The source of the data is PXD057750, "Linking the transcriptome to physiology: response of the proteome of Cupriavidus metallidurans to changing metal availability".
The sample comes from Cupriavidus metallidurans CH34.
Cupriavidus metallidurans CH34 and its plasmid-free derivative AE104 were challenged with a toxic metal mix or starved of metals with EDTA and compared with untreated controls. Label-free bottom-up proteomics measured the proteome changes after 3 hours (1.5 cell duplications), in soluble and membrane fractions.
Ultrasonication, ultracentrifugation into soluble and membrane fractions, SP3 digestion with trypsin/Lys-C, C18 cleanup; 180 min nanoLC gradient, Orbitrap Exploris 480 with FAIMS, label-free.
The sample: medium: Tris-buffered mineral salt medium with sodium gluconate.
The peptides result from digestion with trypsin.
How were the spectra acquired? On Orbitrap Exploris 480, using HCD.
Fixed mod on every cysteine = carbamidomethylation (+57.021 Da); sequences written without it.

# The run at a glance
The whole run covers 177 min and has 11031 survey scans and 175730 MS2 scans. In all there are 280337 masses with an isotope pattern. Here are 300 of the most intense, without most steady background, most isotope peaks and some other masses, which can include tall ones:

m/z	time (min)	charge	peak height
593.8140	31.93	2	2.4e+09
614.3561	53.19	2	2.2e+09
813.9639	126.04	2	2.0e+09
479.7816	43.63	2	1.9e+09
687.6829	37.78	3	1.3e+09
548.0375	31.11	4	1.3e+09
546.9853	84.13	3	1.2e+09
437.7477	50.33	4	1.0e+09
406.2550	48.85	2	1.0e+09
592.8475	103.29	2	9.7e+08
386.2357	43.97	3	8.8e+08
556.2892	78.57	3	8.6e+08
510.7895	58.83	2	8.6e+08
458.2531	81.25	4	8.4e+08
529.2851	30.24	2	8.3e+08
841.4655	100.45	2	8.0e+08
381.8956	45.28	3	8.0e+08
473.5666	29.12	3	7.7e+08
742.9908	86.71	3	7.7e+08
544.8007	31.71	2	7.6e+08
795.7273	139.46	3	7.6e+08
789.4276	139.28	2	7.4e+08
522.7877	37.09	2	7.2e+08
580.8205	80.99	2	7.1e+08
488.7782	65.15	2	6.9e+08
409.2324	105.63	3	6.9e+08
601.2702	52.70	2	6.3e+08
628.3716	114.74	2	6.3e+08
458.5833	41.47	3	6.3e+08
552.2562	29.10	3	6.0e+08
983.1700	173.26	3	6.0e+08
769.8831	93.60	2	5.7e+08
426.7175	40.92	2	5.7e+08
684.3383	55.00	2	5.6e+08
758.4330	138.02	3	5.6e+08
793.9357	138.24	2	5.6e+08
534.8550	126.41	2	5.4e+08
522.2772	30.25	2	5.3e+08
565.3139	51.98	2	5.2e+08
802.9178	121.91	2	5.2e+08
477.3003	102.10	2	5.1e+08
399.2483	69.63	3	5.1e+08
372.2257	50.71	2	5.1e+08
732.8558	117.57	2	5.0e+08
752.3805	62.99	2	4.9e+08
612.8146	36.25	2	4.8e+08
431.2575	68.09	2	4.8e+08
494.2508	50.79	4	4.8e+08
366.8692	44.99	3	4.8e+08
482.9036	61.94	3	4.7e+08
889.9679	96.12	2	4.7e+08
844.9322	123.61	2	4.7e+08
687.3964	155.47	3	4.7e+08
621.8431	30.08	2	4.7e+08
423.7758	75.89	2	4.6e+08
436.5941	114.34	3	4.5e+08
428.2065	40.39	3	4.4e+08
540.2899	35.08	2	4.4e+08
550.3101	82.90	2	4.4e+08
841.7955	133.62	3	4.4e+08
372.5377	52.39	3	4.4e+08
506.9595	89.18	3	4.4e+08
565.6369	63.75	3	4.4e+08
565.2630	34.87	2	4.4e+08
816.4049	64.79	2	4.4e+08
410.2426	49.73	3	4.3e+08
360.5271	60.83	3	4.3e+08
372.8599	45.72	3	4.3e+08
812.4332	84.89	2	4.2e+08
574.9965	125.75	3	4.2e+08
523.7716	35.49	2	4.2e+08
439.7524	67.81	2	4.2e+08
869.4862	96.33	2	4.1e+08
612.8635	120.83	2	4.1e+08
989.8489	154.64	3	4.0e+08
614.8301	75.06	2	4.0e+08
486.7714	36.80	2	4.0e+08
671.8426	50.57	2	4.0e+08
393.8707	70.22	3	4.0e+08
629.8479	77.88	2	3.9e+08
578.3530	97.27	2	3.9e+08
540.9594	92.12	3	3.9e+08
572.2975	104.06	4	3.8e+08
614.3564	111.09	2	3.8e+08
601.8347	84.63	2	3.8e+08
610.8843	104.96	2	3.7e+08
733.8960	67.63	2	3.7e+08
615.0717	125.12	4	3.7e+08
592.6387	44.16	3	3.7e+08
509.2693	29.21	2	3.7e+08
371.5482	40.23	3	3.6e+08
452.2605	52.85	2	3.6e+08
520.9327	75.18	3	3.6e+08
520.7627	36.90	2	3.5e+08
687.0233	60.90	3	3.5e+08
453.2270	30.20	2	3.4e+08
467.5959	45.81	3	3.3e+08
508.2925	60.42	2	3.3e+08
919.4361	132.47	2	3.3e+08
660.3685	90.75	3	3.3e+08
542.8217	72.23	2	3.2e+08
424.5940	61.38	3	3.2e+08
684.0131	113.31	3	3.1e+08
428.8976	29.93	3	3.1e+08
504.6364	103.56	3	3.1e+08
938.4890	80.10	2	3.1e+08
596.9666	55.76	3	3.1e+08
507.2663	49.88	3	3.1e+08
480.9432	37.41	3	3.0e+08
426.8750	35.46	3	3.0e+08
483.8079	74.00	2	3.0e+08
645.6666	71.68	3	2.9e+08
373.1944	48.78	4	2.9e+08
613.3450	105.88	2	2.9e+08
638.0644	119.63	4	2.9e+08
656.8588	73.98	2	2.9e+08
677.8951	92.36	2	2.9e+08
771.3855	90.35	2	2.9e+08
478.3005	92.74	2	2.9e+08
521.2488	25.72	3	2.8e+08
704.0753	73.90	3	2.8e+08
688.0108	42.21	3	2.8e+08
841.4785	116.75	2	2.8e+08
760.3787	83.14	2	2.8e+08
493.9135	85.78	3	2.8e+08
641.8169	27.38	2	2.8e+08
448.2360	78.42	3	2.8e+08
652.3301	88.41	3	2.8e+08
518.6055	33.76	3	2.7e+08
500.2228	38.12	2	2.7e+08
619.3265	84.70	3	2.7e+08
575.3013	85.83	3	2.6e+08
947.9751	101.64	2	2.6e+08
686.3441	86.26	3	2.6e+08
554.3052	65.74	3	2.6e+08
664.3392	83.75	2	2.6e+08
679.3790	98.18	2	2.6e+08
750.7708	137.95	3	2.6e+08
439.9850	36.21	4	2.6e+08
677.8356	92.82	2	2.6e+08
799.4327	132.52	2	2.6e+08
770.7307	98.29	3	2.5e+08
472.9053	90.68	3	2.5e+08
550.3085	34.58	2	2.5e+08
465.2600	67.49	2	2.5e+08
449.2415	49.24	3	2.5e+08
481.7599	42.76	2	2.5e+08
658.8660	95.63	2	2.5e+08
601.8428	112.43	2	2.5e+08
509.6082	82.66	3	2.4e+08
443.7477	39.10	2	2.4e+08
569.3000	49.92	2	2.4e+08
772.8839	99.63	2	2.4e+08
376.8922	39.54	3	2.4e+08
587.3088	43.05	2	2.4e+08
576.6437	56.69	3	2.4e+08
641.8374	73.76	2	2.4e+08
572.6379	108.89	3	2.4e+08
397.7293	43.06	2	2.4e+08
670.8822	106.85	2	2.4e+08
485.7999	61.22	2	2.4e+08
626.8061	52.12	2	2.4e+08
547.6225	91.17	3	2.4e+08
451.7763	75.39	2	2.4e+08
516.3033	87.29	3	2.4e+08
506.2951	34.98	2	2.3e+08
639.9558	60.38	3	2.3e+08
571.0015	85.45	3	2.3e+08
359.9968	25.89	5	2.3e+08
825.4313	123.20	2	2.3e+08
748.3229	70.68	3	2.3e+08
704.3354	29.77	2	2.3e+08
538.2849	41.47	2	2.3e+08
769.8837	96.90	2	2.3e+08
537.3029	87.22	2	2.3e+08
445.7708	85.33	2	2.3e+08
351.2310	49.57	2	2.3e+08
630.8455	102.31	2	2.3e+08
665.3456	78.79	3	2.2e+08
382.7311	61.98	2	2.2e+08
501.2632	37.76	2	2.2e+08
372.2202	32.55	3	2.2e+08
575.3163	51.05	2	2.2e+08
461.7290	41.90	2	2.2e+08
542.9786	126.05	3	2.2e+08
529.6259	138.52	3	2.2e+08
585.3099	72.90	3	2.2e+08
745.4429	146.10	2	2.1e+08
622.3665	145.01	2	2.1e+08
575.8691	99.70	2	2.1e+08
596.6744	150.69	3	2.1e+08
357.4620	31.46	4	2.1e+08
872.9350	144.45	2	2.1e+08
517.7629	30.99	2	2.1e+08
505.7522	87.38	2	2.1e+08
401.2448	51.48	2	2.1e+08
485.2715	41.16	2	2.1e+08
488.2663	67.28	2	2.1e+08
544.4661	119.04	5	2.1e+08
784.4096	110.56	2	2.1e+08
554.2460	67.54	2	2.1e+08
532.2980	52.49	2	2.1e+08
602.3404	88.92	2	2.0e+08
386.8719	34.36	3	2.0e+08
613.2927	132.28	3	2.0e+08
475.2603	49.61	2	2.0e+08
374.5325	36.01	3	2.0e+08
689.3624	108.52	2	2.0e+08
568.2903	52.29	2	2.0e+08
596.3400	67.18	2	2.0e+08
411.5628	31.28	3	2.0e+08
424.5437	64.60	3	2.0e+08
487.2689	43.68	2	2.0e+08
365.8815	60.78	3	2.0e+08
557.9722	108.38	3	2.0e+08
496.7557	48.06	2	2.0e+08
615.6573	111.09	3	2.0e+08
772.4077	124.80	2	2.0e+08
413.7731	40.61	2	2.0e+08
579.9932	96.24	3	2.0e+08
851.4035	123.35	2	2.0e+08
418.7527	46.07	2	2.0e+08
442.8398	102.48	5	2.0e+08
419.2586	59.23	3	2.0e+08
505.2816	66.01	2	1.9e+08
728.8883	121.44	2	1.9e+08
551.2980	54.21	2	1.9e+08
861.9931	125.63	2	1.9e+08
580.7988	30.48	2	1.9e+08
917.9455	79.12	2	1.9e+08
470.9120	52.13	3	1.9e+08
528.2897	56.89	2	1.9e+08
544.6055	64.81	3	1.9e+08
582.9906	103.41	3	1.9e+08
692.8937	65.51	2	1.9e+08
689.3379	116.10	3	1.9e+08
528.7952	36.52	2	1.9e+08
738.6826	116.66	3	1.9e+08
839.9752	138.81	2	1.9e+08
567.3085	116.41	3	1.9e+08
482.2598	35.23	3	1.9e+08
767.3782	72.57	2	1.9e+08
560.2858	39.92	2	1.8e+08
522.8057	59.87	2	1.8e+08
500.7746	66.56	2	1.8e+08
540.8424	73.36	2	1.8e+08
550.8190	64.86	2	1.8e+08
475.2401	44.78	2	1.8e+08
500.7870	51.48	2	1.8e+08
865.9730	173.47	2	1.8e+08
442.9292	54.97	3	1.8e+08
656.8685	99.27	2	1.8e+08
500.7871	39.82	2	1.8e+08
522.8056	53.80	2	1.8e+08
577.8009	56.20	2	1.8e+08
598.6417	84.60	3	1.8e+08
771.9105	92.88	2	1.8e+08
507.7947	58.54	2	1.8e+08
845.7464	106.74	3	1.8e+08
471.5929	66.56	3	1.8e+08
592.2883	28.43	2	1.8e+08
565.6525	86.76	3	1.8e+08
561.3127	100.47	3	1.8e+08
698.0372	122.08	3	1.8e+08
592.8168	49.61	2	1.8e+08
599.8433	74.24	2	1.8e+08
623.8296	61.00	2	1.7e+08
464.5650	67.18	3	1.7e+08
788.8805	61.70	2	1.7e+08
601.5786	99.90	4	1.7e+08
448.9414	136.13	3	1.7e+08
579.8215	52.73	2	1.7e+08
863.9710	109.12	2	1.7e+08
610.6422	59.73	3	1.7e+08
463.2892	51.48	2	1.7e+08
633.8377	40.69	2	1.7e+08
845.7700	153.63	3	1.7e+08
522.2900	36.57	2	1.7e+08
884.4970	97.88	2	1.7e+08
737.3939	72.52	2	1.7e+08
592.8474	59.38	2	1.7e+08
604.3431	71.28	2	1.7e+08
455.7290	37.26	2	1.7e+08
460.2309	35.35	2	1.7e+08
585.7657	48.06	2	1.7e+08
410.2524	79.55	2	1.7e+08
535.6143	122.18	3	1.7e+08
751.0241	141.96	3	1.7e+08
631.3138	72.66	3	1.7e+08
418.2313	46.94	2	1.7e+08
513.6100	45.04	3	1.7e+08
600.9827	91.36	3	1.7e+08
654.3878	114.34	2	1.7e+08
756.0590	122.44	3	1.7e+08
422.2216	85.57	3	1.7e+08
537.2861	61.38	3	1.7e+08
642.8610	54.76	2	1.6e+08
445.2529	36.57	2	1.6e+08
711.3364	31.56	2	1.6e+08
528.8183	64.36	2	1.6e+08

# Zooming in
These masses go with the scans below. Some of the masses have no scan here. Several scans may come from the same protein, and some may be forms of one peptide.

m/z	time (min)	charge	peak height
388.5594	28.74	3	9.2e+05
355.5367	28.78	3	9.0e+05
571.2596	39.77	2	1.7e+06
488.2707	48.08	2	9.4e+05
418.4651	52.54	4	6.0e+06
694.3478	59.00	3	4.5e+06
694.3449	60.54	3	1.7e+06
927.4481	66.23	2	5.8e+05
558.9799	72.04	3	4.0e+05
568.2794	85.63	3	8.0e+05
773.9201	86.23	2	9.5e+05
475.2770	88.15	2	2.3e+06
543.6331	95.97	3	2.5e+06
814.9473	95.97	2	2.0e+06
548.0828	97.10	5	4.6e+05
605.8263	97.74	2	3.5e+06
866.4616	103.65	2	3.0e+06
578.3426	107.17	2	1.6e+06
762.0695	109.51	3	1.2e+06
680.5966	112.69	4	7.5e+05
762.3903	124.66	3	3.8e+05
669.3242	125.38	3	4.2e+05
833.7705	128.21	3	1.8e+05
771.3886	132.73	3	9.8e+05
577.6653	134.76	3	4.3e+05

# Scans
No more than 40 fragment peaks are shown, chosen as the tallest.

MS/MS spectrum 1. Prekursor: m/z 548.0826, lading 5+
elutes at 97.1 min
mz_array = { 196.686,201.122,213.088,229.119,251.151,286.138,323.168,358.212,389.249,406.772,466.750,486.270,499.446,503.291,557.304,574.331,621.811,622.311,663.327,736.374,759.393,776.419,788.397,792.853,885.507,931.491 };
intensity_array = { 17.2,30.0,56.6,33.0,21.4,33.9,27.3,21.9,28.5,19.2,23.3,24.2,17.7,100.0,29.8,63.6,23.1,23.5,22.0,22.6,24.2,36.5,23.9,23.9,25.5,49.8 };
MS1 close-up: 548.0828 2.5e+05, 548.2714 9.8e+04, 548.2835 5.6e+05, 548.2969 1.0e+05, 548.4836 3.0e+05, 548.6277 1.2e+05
Match: QLHFHLPEGSNPDEHLPTIANTLR [90%]
Peaks accounted for: y3 +TLR 389.249; y4 +N 503.291; y5 +A 574.331; y8 +PTI 885.507; b5 663.327; b6 +L 776.419; y4-NH3 486.270; y5-NH3 557.304; b5-H2O(2+) 323.168; b6-NH3 759.393; b11-H2O(2+) 621.811; b14-NH3(2+) 792.853; int. PD 213.088; int. LH 251.151; b11-H2O(2+) 13C 622.311

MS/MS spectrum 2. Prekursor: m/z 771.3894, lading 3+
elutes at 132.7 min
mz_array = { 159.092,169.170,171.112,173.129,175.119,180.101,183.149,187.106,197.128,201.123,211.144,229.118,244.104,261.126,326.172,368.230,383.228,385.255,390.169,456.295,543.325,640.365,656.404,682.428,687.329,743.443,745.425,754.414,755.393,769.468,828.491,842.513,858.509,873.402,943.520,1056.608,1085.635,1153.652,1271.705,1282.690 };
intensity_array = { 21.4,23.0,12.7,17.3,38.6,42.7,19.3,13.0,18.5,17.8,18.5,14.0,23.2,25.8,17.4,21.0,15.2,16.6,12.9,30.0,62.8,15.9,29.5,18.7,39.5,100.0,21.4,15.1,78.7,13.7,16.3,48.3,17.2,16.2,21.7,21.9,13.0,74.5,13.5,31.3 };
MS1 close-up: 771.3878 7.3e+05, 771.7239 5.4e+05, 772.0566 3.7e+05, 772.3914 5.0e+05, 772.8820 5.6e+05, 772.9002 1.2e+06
Match: GWAQNDQELEEGLVSLSAPIR [90%]
Peaks accounted for: y1 +R 175.119; y3 +PI 385.255; y4 +A 456.295; y5 +S 543.325; y6 +L 656.404; y7 +S 743.443; y8 +V 842.513; b2 +GW 244.104; y3-NH3 368.230; imm. W 159.092

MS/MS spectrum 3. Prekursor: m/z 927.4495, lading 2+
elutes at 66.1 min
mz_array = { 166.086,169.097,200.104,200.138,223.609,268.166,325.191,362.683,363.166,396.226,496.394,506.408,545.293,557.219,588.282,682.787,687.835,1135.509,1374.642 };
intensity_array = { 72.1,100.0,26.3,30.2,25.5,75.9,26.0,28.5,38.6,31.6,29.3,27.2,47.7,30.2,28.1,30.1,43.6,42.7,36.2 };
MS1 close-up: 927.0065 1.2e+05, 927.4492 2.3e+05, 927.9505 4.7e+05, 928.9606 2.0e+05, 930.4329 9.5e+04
Match: APVAGATEKPSDSYVQSF [90%]
Peaks accounted for: y1 +F 166.086; b2 +AP 169.097; b3 +V 268.166; b5 +AG 396.226; b14 1374.642; b14(2+) 687.835; y3-H2O 363.166; int. AGA 200.104

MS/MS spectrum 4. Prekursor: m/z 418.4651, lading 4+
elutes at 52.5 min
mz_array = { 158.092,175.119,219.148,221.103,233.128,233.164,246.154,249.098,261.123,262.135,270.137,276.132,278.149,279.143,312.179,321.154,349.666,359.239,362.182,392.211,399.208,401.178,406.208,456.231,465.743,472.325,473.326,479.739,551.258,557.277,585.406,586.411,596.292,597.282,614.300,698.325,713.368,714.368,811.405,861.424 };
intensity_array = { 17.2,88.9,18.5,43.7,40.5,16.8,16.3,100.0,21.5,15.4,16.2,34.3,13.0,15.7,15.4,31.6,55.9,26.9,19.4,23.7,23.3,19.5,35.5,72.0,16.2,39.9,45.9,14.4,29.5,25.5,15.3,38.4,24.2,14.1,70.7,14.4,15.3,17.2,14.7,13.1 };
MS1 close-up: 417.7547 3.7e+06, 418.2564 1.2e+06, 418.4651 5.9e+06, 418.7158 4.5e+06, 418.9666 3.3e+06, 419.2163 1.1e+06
Match: PGTTGHFLFVGTGSHR [99%]
Peaks accounted for: y1 +R 175.119; y2 +H 312.179; y3 +S 399.208; y4 +G 456.231; y5 +T 557.277; y5(2+) 279.143; y6 +G 614.300; y7 +V 713.368; b6 551.258; b6(2+) 276.132; b7 +F 698.325; b7(2+) 349.666; b8 +L 811.405; b8(2+) 406.208; b9(2+) +F 479.739; y1-NH3 158.092; y5-H2O(2+) 270.137; y6-H2O 596.292

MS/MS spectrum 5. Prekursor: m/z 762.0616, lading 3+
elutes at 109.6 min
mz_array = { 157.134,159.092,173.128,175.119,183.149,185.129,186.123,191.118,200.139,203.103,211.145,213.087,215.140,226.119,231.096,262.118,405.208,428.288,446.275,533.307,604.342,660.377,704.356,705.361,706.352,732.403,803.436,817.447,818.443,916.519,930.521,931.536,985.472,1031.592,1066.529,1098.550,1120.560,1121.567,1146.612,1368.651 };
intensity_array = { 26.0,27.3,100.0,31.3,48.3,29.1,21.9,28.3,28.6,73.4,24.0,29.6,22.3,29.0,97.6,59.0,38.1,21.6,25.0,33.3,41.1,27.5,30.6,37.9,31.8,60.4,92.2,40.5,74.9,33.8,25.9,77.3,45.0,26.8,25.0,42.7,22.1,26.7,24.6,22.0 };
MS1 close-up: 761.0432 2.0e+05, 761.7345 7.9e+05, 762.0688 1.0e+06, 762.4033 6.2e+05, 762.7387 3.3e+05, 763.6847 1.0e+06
Match: AFNASHPAQTLTEIAQASGLTR [90%]
Peaks accounted for: y1 +R 175.119; y4 +GLT 446.275; y5 +S 533.307; y6 +A 604.342; y7 +Q 732.403; y8 +A 803.436; y9 +I 916.519; y11 +TE 1146.612; b13 1368.651; y3-H2O(2+) 186.123; y21-NH3(2+) 1098.550; b11-H2O 1120.560; a2 191.118; b11-H2O 13C 1121.567
Probably co-isolated: TEFNVILAEVGSNK/2 at m/z 760.90, with b2 231.096; y4 405.208; y7 704.356; b7 817.447; y9 930.521

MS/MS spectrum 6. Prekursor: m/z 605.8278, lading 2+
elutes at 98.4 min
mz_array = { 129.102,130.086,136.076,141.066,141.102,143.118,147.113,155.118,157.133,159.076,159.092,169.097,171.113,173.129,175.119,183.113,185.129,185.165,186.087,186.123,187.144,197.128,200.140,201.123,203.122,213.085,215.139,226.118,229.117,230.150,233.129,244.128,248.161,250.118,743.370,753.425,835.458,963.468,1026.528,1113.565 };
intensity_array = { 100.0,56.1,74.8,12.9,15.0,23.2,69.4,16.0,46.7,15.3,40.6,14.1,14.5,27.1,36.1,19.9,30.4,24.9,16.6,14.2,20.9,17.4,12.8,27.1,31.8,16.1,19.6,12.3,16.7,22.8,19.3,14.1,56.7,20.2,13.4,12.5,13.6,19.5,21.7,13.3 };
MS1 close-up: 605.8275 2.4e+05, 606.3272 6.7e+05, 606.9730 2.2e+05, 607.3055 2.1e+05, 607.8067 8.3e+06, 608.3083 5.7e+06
Match: LASADIAAFGFK [90%]
Peaks accounted for: y1 +K 147.113; y7 753.425; y10 +SAD 1026.528; b2 +LA 185.129; y1-H2O 129.102; y1-NH3 130.086; a2 157.133

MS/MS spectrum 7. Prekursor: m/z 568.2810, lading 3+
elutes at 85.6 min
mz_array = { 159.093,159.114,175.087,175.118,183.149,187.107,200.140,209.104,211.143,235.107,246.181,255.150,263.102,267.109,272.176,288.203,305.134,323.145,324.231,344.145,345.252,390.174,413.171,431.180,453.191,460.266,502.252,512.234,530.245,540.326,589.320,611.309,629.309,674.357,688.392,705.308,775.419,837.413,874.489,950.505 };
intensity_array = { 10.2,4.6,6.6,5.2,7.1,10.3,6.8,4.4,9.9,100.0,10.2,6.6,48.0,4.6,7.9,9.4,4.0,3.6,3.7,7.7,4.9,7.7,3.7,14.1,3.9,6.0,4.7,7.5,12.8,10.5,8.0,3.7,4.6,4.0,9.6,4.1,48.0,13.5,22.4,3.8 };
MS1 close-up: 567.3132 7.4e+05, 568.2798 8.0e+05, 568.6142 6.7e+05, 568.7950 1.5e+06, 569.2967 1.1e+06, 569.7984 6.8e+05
Match: unassigned

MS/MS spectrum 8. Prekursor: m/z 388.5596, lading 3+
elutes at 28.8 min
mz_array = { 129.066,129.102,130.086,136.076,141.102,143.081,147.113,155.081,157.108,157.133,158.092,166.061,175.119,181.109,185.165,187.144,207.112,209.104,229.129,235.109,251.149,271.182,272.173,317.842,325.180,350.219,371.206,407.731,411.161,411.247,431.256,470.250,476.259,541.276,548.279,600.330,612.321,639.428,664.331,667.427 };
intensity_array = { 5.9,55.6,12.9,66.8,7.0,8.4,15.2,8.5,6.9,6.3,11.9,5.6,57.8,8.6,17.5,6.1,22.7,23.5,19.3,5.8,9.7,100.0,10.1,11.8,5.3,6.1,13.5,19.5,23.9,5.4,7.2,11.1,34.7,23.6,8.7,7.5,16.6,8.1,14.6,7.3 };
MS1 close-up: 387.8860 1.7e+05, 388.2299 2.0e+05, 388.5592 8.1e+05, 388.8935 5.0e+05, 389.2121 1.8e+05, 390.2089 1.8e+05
Match: VLHASDLRPR [98%]
Peaks accounted for: y1 +R 175.119; y2 +P 272.173; y4(2+) +LR 271.182; y7(2+) +ASD 407.731; y8(2+) +H 476.259; y8(3+) 317.842; b3 +VLH 350.219; y1-H2O 157.108; y1-NH3 158.092; y3-NH3 411.247; a2 185.165; int. HASD 411.161

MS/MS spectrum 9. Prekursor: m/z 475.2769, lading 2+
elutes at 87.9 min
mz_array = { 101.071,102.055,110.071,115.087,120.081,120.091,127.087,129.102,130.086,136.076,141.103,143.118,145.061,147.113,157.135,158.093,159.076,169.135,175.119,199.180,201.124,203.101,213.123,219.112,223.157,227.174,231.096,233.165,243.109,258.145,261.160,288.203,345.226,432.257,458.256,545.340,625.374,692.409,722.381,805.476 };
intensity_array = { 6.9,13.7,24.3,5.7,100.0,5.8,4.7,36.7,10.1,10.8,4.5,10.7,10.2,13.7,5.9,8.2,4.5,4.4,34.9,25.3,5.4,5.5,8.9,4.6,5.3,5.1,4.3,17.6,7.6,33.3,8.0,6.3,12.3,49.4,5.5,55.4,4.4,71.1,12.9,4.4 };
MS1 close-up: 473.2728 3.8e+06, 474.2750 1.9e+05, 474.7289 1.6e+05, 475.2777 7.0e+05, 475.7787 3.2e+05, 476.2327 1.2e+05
Match: SGLFLSGLR [99%]
Peaks accounted for: y1 +R 175.119; y2 +L 288.203; y3 +G 345.226; y4 +S 432.257; y5 +L 545.340; y6 +F 692.409; b2 +SG 145.061; b3 +L 258.145; y1-NH3 158.093; int. LS 201.124; int. LF-CO 233.165; int. LF 261.160; imm. F 120.081

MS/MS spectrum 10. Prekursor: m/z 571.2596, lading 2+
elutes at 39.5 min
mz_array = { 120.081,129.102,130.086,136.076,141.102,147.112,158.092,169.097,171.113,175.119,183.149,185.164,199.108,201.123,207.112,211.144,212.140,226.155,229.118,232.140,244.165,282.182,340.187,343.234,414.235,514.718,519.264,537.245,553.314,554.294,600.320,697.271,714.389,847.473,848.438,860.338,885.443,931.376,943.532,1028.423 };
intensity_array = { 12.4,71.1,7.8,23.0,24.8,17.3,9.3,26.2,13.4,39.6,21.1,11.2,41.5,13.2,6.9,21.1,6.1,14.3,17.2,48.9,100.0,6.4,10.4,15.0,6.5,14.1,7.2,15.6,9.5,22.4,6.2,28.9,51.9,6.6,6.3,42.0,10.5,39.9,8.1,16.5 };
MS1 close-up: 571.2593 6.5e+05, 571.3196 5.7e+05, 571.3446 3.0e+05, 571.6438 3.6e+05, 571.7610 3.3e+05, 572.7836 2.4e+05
Match: LPAYCSSMGR [99%]
Peaks accounted for: y1 +R 175.119; y2 +G 232.140; y5 +SSM 537.245; y6 +C 697.271; y7 +Y 860.338; y8 +A 931.376; y9 +P 1028.423; y9(2+) 514.718; b2 +LP 211.144; b3 +A 282.182; y1-NH3 158.092; a2 183.149; imm. Y 136.076

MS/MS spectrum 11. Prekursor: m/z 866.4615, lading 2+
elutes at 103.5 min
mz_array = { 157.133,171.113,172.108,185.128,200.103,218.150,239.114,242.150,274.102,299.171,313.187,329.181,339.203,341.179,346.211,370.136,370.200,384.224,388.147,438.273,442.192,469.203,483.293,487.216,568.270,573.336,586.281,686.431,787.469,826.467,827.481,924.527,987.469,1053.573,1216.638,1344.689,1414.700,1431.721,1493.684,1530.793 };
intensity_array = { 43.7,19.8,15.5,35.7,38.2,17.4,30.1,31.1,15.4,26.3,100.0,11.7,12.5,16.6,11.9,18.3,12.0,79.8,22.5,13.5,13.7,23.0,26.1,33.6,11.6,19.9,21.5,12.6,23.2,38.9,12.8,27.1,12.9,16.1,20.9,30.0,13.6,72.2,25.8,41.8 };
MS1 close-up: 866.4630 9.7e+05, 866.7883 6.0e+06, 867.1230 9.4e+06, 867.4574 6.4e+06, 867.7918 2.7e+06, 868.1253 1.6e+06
Match: LSSEGFTALPSPDVAIK [60%]; another sequence or form [40%]
Peaks accounted for: y8 826.467
Probably co-isolated: ALQAVVGGSADVVSGAYEHTINLQAK/3 at m/z 866.79, with b2 185.128; y2 218.150; b3 313.187; y3 346.211; b4 384.224; b5 483.293; y5 573.336; y7 787.469; y8 924.527; y9 1053.573; y10 1216.638; y12 1344.689; y13 1431.721; y14 1530.793

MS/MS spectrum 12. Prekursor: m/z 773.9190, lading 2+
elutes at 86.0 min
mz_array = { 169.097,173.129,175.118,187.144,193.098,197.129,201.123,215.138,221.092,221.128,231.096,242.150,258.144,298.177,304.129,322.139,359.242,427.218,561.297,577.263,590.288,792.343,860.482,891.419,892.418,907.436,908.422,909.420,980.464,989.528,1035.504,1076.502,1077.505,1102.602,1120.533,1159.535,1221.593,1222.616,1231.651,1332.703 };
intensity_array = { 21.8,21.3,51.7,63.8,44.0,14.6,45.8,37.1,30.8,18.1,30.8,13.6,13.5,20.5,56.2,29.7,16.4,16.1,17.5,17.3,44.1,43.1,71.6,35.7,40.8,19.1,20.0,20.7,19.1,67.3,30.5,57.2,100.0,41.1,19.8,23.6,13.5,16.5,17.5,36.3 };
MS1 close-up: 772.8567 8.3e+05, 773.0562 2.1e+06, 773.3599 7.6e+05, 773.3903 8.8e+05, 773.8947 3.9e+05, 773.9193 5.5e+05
Match: TLTELESPSSTILR [90%]
Peaks accounted for: y1 +R 175.118; y8 860.482; y9 +E 989.528; y10 +L 1102.602; y11 +E 1231.651; y12 +T 1332.703; b2 +TL 215.138; b2-H2O 197.129; b3-H2O 298.177; b4-H2O 427.218; a2 187.144

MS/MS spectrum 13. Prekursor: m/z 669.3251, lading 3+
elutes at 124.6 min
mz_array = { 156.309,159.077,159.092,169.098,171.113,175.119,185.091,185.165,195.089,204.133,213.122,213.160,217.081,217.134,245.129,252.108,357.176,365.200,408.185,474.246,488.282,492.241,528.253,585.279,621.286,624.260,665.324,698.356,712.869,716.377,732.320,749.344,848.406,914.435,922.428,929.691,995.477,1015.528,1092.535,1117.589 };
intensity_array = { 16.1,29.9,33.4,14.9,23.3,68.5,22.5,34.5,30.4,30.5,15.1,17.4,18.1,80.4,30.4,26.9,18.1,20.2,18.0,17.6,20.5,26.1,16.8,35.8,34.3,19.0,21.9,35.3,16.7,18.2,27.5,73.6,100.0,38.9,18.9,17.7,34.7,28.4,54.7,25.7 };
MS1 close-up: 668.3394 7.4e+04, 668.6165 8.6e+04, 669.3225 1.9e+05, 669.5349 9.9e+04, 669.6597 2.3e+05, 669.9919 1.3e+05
Match: GHGLYGITDPFVQEMWR [99%]
Peaks accounted for: y1 +R 175.119; y3 +MW 492.241; y4 +E 621.286; y5 +Q 749.344; y6 +V 848.406; y7 +F 995.477; y8 +P 1092.535; b2 +GH 195.089; b3 +G 252.108; b4 +L 365.200; b5 +Y 528.253; b6 +G 585.279; b7 +I 698.356; b9 +TD 914.435; y5-NH3 732.320; int. GL 171.113; int. TD 217.081; int. PF-CO 217.134; int. PF 245.129; int. VQE 357.176; imm. W 159.092

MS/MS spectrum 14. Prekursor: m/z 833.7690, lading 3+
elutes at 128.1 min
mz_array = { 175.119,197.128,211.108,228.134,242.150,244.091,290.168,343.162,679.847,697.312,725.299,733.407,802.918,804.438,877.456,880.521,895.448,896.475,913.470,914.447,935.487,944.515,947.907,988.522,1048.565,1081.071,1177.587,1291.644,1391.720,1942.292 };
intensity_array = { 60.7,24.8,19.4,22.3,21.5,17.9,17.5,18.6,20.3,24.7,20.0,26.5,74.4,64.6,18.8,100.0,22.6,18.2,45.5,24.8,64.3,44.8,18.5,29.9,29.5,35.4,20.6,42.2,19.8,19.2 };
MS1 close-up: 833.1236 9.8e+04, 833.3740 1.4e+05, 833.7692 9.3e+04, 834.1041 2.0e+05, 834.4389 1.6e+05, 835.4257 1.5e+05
Match: EVKVEEAQPVVNELMASNLIMR [90%]
Peaks accounted for: y1 +R 175.119; y6 733.407; y7 +A 804.438; y8 +M 935.487; y9 +L 1048.565; y10 +E 1177.587; y11 +N 1291.644; b8 913.470; b2-H2O 211.108; b8-H2O 895.448; int. PV 197.128; int. NL 228.134; int. NE 244.091; int. VNE 343.162

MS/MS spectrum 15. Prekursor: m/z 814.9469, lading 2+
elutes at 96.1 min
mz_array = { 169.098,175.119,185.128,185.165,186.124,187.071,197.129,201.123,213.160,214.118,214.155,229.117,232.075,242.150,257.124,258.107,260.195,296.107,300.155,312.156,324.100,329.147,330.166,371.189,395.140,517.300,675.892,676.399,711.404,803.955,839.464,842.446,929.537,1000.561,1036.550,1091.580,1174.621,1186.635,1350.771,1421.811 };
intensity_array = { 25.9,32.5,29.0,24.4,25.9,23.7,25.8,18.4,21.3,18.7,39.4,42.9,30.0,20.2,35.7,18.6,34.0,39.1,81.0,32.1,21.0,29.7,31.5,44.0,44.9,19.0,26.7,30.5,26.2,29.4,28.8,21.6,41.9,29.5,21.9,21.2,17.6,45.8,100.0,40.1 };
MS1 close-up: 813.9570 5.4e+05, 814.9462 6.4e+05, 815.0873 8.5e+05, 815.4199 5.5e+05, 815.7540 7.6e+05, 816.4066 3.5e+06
Match: LDTLGEAGGATLAQALK [90%]
Peaks accounted for: y2 +LK 260.195; y10 929.537; y13 +GEA 1186.635; b2 +LD 229.117; b3 +T 330.166; b3-H2O 312.156; a2 201.123; int. AGGA 257.124; int. GEA 258.107
Probably co-isolated: ADIAACYAGQAPAALRPLDEQIK/3 at m/z 814.75, with b2 187.071; b3 300.155; b4 371.189; y12 1350.771; y13 1421.811

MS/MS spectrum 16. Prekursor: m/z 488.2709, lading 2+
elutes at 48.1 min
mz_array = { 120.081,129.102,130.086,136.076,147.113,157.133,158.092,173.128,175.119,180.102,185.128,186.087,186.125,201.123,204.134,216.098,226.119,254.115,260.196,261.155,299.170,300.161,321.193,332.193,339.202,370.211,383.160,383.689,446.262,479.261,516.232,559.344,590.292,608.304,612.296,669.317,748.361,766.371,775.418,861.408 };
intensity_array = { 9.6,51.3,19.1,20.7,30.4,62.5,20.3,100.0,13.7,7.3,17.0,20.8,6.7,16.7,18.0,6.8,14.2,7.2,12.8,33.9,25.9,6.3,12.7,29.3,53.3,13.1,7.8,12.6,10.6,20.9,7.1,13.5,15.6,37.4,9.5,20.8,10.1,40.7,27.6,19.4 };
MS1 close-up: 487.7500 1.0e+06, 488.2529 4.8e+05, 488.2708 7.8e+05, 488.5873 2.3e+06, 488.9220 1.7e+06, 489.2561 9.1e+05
Match: TVTDIGELK [99%]
Peaks accounted for: y1 +K 147.113; y2 +L 260.196; y4 +GE 446.262; y5 +I 559.344; y7 +TD 775.418; b2 +TV 201.123; y1-H2O 129.102; y1-NH3 130.086; a2 173.128; prec-H2O(2+) 479.261

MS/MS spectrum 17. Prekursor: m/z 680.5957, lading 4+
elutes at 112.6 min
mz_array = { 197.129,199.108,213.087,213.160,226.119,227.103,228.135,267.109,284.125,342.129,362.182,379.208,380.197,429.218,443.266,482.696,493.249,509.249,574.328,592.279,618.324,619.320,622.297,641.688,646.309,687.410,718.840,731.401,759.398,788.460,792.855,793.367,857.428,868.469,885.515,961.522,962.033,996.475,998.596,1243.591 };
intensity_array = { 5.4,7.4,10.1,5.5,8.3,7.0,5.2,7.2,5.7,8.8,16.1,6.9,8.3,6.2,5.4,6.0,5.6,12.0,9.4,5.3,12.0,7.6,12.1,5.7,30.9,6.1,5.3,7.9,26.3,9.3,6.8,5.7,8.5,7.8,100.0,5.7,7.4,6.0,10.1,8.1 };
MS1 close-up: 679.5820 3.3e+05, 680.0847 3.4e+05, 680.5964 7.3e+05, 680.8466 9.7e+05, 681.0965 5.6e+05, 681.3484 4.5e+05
Compared with scan 1, the neutral mass is about 17.02 Da lighter. Shared peaks include scan 1's y5 and y8. Shifted by that mass: that scan's b5 to 646.309, b6 to 759.398.
Match: [Gln->pyro-Glu]-QLHFHLPEGSNPDEHLPTIANTLR [99%]
Peaks accounted for: y5 574.328; y6 +I 687.410; y7 +T 788.460; y8 +P 885.515; y8(2+) 443.266; y9 +L 998.596; b3 +[Gln->pyro-Glu]-QLH 362.182; b4 +F 509.249; b5 +H 646.309; b6 +L 759.398; b6(2+) 380.197; b8(2+) +PE 493.249; b11 +GSN 1243.591; b11(2+) 622.297; b14(2+) +PDE 792.855; a2 197.129; a6 731.401; int. PT 199.108; int. PD 213.087; int. PE 227.103; int. EH 267.109; int. PEG 284.125; int. PDE 342.129

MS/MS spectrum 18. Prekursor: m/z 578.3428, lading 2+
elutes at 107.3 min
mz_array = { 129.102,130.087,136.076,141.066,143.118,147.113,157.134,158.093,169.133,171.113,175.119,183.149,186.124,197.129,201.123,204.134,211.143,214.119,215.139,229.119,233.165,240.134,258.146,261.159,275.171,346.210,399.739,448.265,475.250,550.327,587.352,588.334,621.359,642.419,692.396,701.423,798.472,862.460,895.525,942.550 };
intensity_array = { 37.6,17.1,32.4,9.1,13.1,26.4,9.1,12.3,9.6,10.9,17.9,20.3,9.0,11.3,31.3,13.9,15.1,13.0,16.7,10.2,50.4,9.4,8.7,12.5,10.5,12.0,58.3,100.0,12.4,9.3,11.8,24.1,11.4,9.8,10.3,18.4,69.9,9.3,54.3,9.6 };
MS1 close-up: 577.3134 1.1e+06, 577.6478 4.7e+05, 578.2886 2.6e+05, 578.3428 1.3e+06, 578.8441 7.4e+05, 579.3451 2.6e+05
Match: FLPPLLEAAGK [99%]
Peaks accounted for: y1 +K 147.113; y2 +G 204.134; y3 +A 275.171; y4 +A 346.210; y5 +E 475.250; y6 +L 588.334; y7 +L 701.423; y8 +P 798.472; y8(2+) 399.739; y9 +P 895.525; y9(2+) 448.265; b2 +FL 261.159; y1-H2O 129.102; y1-NH3 130.087; y2-H2O 186.124; y3-NH3 258.146; a2 233.165; int. LP-CO 183.149; int. LP 211.143; int. PPLLE 550.327; int. PPLLEA 621.359

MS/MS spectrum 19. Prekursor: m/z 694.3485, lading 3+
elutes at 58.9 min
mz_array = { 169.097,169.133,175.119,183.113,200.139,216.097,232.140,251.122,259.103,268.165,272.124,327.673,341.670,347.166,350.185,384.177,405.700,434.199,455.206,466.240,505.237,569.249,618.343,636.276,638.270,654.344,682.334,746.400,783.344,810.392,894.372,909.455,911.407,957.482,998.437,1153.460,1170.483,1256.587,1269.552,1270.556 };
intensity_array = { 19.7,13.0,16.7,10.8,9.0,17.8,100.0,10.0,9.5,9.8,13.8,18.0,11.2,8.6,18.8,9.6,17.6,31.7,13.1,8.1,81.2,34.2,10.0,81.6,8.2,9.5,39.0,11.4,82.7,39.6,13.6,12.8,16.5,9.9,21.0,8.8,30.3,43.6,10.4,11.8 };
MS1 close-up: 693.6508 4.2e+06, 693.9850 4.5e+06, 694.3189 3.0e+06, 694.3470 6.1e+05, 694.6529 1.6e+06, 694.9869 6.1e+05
Match: APVAGATEKPSDSYVQSFAR [90%]
Peaks accounted for: y1 +R 175.119; y8 957.482; y11 +PSD 1256.587; b2 +AP 169.097; b3 +V 268.165
Probably co-isolated: VM[Oxidation]HANIQVGDSQFMASDGR/3 at m/z 693.65, with y2 232.140; y3 347.166; y4 434.199; b4 455.206; y5 505.237; b5 569.249; y6 636.276; b6 682.334; y7 783.344; b7 810.392; b8 909.455; y8 911.407; y9 998.437; y11 1170.483; y12 1269.552

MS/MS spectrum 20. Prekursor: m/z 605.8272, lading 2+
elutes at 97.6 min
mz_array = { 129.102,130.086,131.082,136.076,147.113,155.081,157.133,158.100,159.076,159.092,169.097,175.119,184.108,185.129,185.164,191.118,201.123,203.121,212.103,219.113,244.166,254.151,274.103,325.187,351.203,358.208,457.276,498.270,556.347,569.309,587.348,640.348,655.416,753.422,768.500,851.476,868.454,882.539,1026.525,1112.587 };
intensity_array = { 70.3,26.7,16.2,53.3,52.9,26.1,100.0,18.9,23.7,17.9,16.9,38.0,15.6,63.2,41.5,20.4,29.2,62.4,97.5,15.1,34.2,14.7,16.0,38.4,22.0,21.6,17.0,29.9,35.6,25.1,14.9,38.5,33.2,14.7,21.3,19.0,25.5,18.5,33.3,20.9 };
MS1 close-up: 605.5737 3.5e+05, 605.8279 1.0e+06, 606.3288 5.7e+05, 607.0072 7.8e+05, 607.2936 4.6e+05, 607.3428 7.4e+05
The same precursor as scan 6. The peaks in common include scan 6's b2, y1, y7 and y10.
Match: LASADIAAFGFK [99%]
Peaks accounted for: y1 +K 147.113; y3 +GF 351.203; y4 +F 498.270; y5 +A 569.309; y6 +A 640.348; y7 +I 753.422; y8 +D 868.454; y10 +SA 1026.525; b2 +LA 185.129; y1-H2O 129.102; y1-NH3 130.086; b3-H2O 254.151; b4-H2O 325.187; a2 157.133; a3 244.166; int. SAD 274.103

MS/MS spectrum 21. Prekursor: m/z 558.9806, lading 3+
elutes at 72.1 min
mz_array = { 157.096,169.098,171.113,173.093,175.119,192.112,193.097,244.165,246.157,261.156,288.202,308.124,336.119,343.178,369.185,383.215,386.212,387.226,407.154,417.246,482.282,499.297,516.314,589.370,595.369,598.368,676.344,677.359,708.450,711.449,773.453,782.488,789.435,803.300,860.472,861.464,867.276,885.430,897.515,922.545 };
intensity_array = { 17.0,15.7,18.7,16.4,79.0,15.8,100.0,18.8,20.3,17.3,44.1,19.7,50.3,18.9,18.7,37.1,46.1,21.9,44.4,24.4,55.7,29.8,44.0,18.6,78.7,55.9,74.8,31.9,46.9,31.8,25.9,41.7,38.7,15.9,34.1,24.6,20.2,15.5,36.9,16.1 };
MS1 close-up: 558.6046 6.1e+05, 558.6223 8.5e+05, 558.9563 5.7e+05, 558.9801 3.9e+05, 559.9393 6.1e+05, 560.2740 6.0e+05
Match: KTLTELESPSSTILR [90%]
Peaks accounted for: y1 +R 175.119; y2 +L 288.202; y5 +STI 589.370; y7 +PS 773.453; y7(2+) 387.226; y8 +S 860.472

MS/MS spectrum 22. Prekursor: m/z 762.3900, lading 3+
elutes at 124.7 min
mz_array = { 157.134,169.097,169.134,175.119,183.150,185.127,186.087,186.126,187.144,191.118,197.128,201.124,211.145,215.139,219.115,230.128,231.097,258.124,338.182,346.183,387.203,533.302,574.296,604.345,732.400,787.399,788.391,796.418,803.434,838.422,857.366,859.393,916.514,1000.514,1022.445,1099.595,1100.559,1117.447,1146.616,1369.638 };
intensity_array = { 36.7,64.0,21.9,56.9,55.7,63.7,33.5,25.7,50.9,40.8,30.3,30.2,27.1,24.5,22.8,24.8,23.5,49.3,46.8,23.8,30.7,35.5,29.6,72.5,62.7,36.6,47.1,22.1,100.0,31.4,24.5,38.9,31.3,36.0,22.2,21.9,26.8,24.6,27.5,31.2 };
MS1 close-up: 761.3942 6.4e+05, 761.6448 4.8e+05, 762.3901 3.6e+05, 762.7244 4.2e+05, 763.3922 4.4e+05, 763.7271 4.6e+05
Relative to scan 5, the neutral mass is about 0.99 Da heavier. Recurring here: that scan's y1, y5, y6, y7, y8, y9 and y11. Moved by the same mass: that scan's b13 to 1369.638.
Match: AFN[Deamidated]ASHPAQTLTEIAQASGLTR [70%]; AFNASHPAQ[Deamidated]TLTEIAQASGLTR [20%]
Peaks accounted for (first sequence): y1 +R 175.119; y5 533.302; y6 +A 604.345; y7 +Q 732.400; y8 +A 803.434; y9 +I 916.514; y11 +TE 1146.616; b2 +AF 219.115; b13 1369.638; y3-H2O(2+) 186.126; a2 191.118

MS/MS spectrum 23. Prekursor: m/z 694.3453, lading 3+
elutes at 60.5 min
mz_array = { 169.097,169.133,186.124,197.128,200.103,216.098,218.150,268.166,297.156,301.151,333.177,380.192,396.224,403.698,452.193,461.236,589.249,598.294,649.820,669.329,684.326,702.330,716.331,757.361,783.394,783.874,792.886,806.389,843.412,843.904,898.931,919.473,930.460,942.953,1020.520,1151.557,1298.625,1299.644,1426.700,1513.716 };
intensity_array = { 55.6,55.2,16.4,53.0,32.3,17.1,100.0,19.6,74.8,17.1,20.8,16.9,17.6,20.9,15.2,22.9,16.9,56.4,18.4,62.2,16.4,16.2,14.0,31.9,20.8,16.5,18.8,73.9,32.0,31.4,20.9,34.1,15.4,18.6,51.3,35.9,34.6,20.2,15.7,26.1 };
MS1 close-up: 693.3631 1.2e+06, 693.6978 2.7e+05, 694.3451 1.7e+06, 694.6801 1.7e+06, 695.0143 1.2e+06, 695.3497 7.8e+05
Against scan 3, this peptide measures about 227.13 Da heavier. The peaks in common include scan 3's b2, b3 and b5.
Match: APVAGATEKPSDSYVQSFAR [60%]; another sequence or form [40%]
Peaks accounted for: y13 1513.716; y13(2+) 757.361; y15(2+) +AT 843.412; b2 +AP 169.097; b3 +V 268.166; b5 +AG 396.224; y12-NH3(2+) 684.326; y17-NH3(2+) 898.931; b16-NH3(2+) 792.886

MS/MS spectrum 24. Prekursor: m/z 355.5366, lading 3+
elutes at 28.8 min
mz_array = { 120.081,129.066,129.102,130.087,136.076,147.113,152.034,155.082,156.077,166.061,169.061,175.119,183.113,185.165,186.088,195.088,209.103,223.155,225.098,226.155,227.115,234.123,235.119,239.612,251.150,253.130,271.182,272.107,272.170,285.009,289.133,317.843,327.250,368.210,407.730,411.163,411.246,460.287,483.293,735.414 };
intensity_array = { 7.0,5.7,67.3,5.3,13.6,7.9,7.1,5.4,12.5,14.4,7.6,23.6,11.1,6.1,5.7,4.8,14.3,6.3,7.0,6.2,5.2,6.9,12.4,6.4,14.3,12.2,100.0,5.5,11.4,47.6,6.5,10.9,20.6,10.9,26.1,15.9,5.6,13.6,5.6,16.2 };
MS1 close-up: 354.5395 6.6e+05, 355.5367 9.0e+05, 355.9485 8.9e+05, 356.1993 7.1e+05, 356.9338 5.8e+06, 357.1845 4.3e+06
Relative to scan 8, this peptide measures about 99.07 Da lighter. Shared peaks include that scan's y1, y2, y4(2+), y7(2+) and y8(3+). Moved by the same mass: scan 8's b3 to 251.150 (b2 here).
Match: LHASDLRPR [95%]
Peaks accounted for: y1 +R 175.119; y2 +P 272.170; y4(2+) +LR 271.182; y7(2+) +ASD 407.730; y8(3+) +H 317.843; b2 +LH 251.150; y3-NH3 411.246; a2 223.155; int. HASD 411.163

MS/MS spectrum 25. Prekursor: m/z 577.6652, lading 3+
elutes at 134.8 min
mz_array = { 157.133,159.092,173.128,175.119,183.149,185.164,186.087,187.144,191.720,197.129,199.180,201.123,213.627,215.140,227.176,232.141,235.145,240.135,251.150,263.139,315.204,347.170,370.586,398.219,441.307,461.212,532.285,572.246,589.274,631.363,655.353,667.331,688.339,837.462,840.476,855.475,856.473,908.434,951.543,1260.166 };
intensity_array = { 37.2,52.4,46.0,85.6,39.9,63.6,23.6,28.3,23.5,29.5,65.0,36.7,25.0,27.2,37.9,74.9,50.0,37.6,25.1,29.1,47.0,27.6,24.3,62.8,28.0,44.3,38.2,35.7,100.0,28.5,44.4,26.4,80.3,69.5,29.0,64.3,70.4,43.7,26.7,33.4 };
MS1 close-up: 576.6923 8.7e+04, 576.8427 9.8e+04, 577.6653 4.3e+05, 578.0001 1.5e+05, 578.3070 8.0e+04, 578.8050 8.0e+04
Match: ILLTLVGLGYVQNDGR [99%]
Peaks accounted for: y1 +R 175.119; y2 +G 232.141; y3 +D 347.170; y4 +N 461.212; y5 +Q 589.274; y6 +V 688.339; b2 +IL 227.176; b4 +LT 441.307; y5-NH3 572.246; a2 199.180

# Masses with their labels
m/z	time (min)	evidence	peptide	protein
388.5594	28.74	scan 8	VLHASDLRPR	Transcriptional regulator, IclR family (Q1LH65)
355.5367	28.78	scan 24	LHASDLRPR	Transcriptional regulator, IclR family (Q1LH65)
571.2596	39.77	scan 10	LPAYCSSMGR	Transcriptional regulator, IclR family (Q1LH65)
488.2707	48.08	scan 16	TVTDIGELK	Transcriptional regulator, IclR family (Q1LH65)
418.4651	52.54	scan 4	PGTTGHFLFVGTGSHR	ORC1/DEAH AAA+ ATPase domain-containing protein (Q1LMG8)
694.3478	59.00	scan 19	APVAGATEKPSDSYVQSFAR	Transcriptional regulator, IclR family (Q1LH65)
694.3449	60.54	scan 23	APVAGATEKPSDSYVQSFAR (uncertain)	Transcriptional regulator, IclR family (Q1LH65), if the peptide is right
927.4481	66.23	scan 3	APVAGATEKPSDSYVQSF	Transcriptional regulator, IclR family (Q1LH65)
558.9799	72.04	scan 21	KTLTELESPSSTILR	ORC1/DEAH AAA+ ATPase domain-containing protein (Q1LMG8)
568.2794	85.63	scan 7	unlabelled	-
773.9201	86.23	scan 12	TLTELESPSSTILR	ORC1/DEAH AAA+ ATPase domain-containing protein (Q1LMG8)
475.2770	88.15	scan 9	SGLFLSGLR	ORC1/DEAH AAA+ ATPase domain-containing protein (Q1LMG8)
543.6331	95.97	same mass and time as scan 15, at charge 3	LDTLGEAGGATLAQALK	ORC1/DEAH AAA+ ATPase domain-containing protein (Q1LMG8)
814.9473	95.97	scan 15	LDTLGEAGGATLAQALK	ORC1/DEAH AAA+ ATPase domain-containing protein (Q1LMG8)
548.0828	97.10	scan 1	QLHFHLPEGSNPDEHLPTIANTLR	ORC1/DEAH AAA+ ATPase domain-containing protein (Q1LMG8)
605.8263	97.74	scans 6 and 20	LASADIAAFGFK	ORC1/DEAH AAA+ ATPase domain-containing protein (Q1LMG8)
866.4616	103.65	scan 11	LSSEGFTALPSPDVAIK (uncertain)	ORC1/DEAH AAA+ ATPase domain-containing protein (Q1LMG8), if the peptide is right
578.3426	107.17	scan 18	FLPPLLEAAGK	Transcriptional regulator, IclR family (Q1LH65)
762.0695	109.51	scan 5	AFNASHPAQTLTEIAQASGLTR	Transcriptional regulator, IclR family (Q1LH65)
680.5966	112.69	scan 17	[Gln->pyro-Glu]-QLHFHLPEGSNPDEHLPTIANTLR	ORC1/DEAH AAA+ ATPase domain-containing protein (Q1LMG8)
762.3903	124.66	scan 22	AFN[Deamidated]ASHPAQTLTEIAQASGLTR (uncertain)	Transcriptional regulator, IclR family (Q1LH65)
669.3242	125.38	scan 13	GHGLYGITDPFVQEMWR	ORC1/DEAH AAA+ ATPase domain-containing protein (Q1LMG8)
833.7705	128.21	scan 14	EVKVEEAQPVVNELMASNLIMR	ORC1/DEAH AAA+ ATPase domain-containing protein (Q1LMG8)
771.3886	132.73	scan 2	GWAQNDQELEEGLVSLSAPIR	Transcriptional regulator, IclR family (Q1LH65)
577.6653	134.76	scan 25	ILLTLVGLGYVQNDGR	Transcriptional regulator, IclR family (Q1LH65)

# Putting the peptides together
- Scans 1, 4, 6, 9, 12, 13, 14, 15, 17, 20 and 21: 9 peptides of ORC1/DEAH AAA+ ATPase domain-containing protein (Rmet_1779, Q1LMG8). These scans cover residues 30-38, 84-98, 103-114, 119-135, 179-194, 265-288, 339-360 and 362-378 of its 387 residues. Scan 11 may belong here too.
- Scans 2, 3, 5, 8, 10, 16, 18, 19, 22, 24 and 25: 10 peptides of Transcriptional regulator, IclR family (Rmet_3639, Q1LH65). These scans cover residues 42-61, 68-89, 95-110, 182-191, 205-214, 218-226, 236-256 and 284-294 of its 303 residues. Scan 23 may belong here too.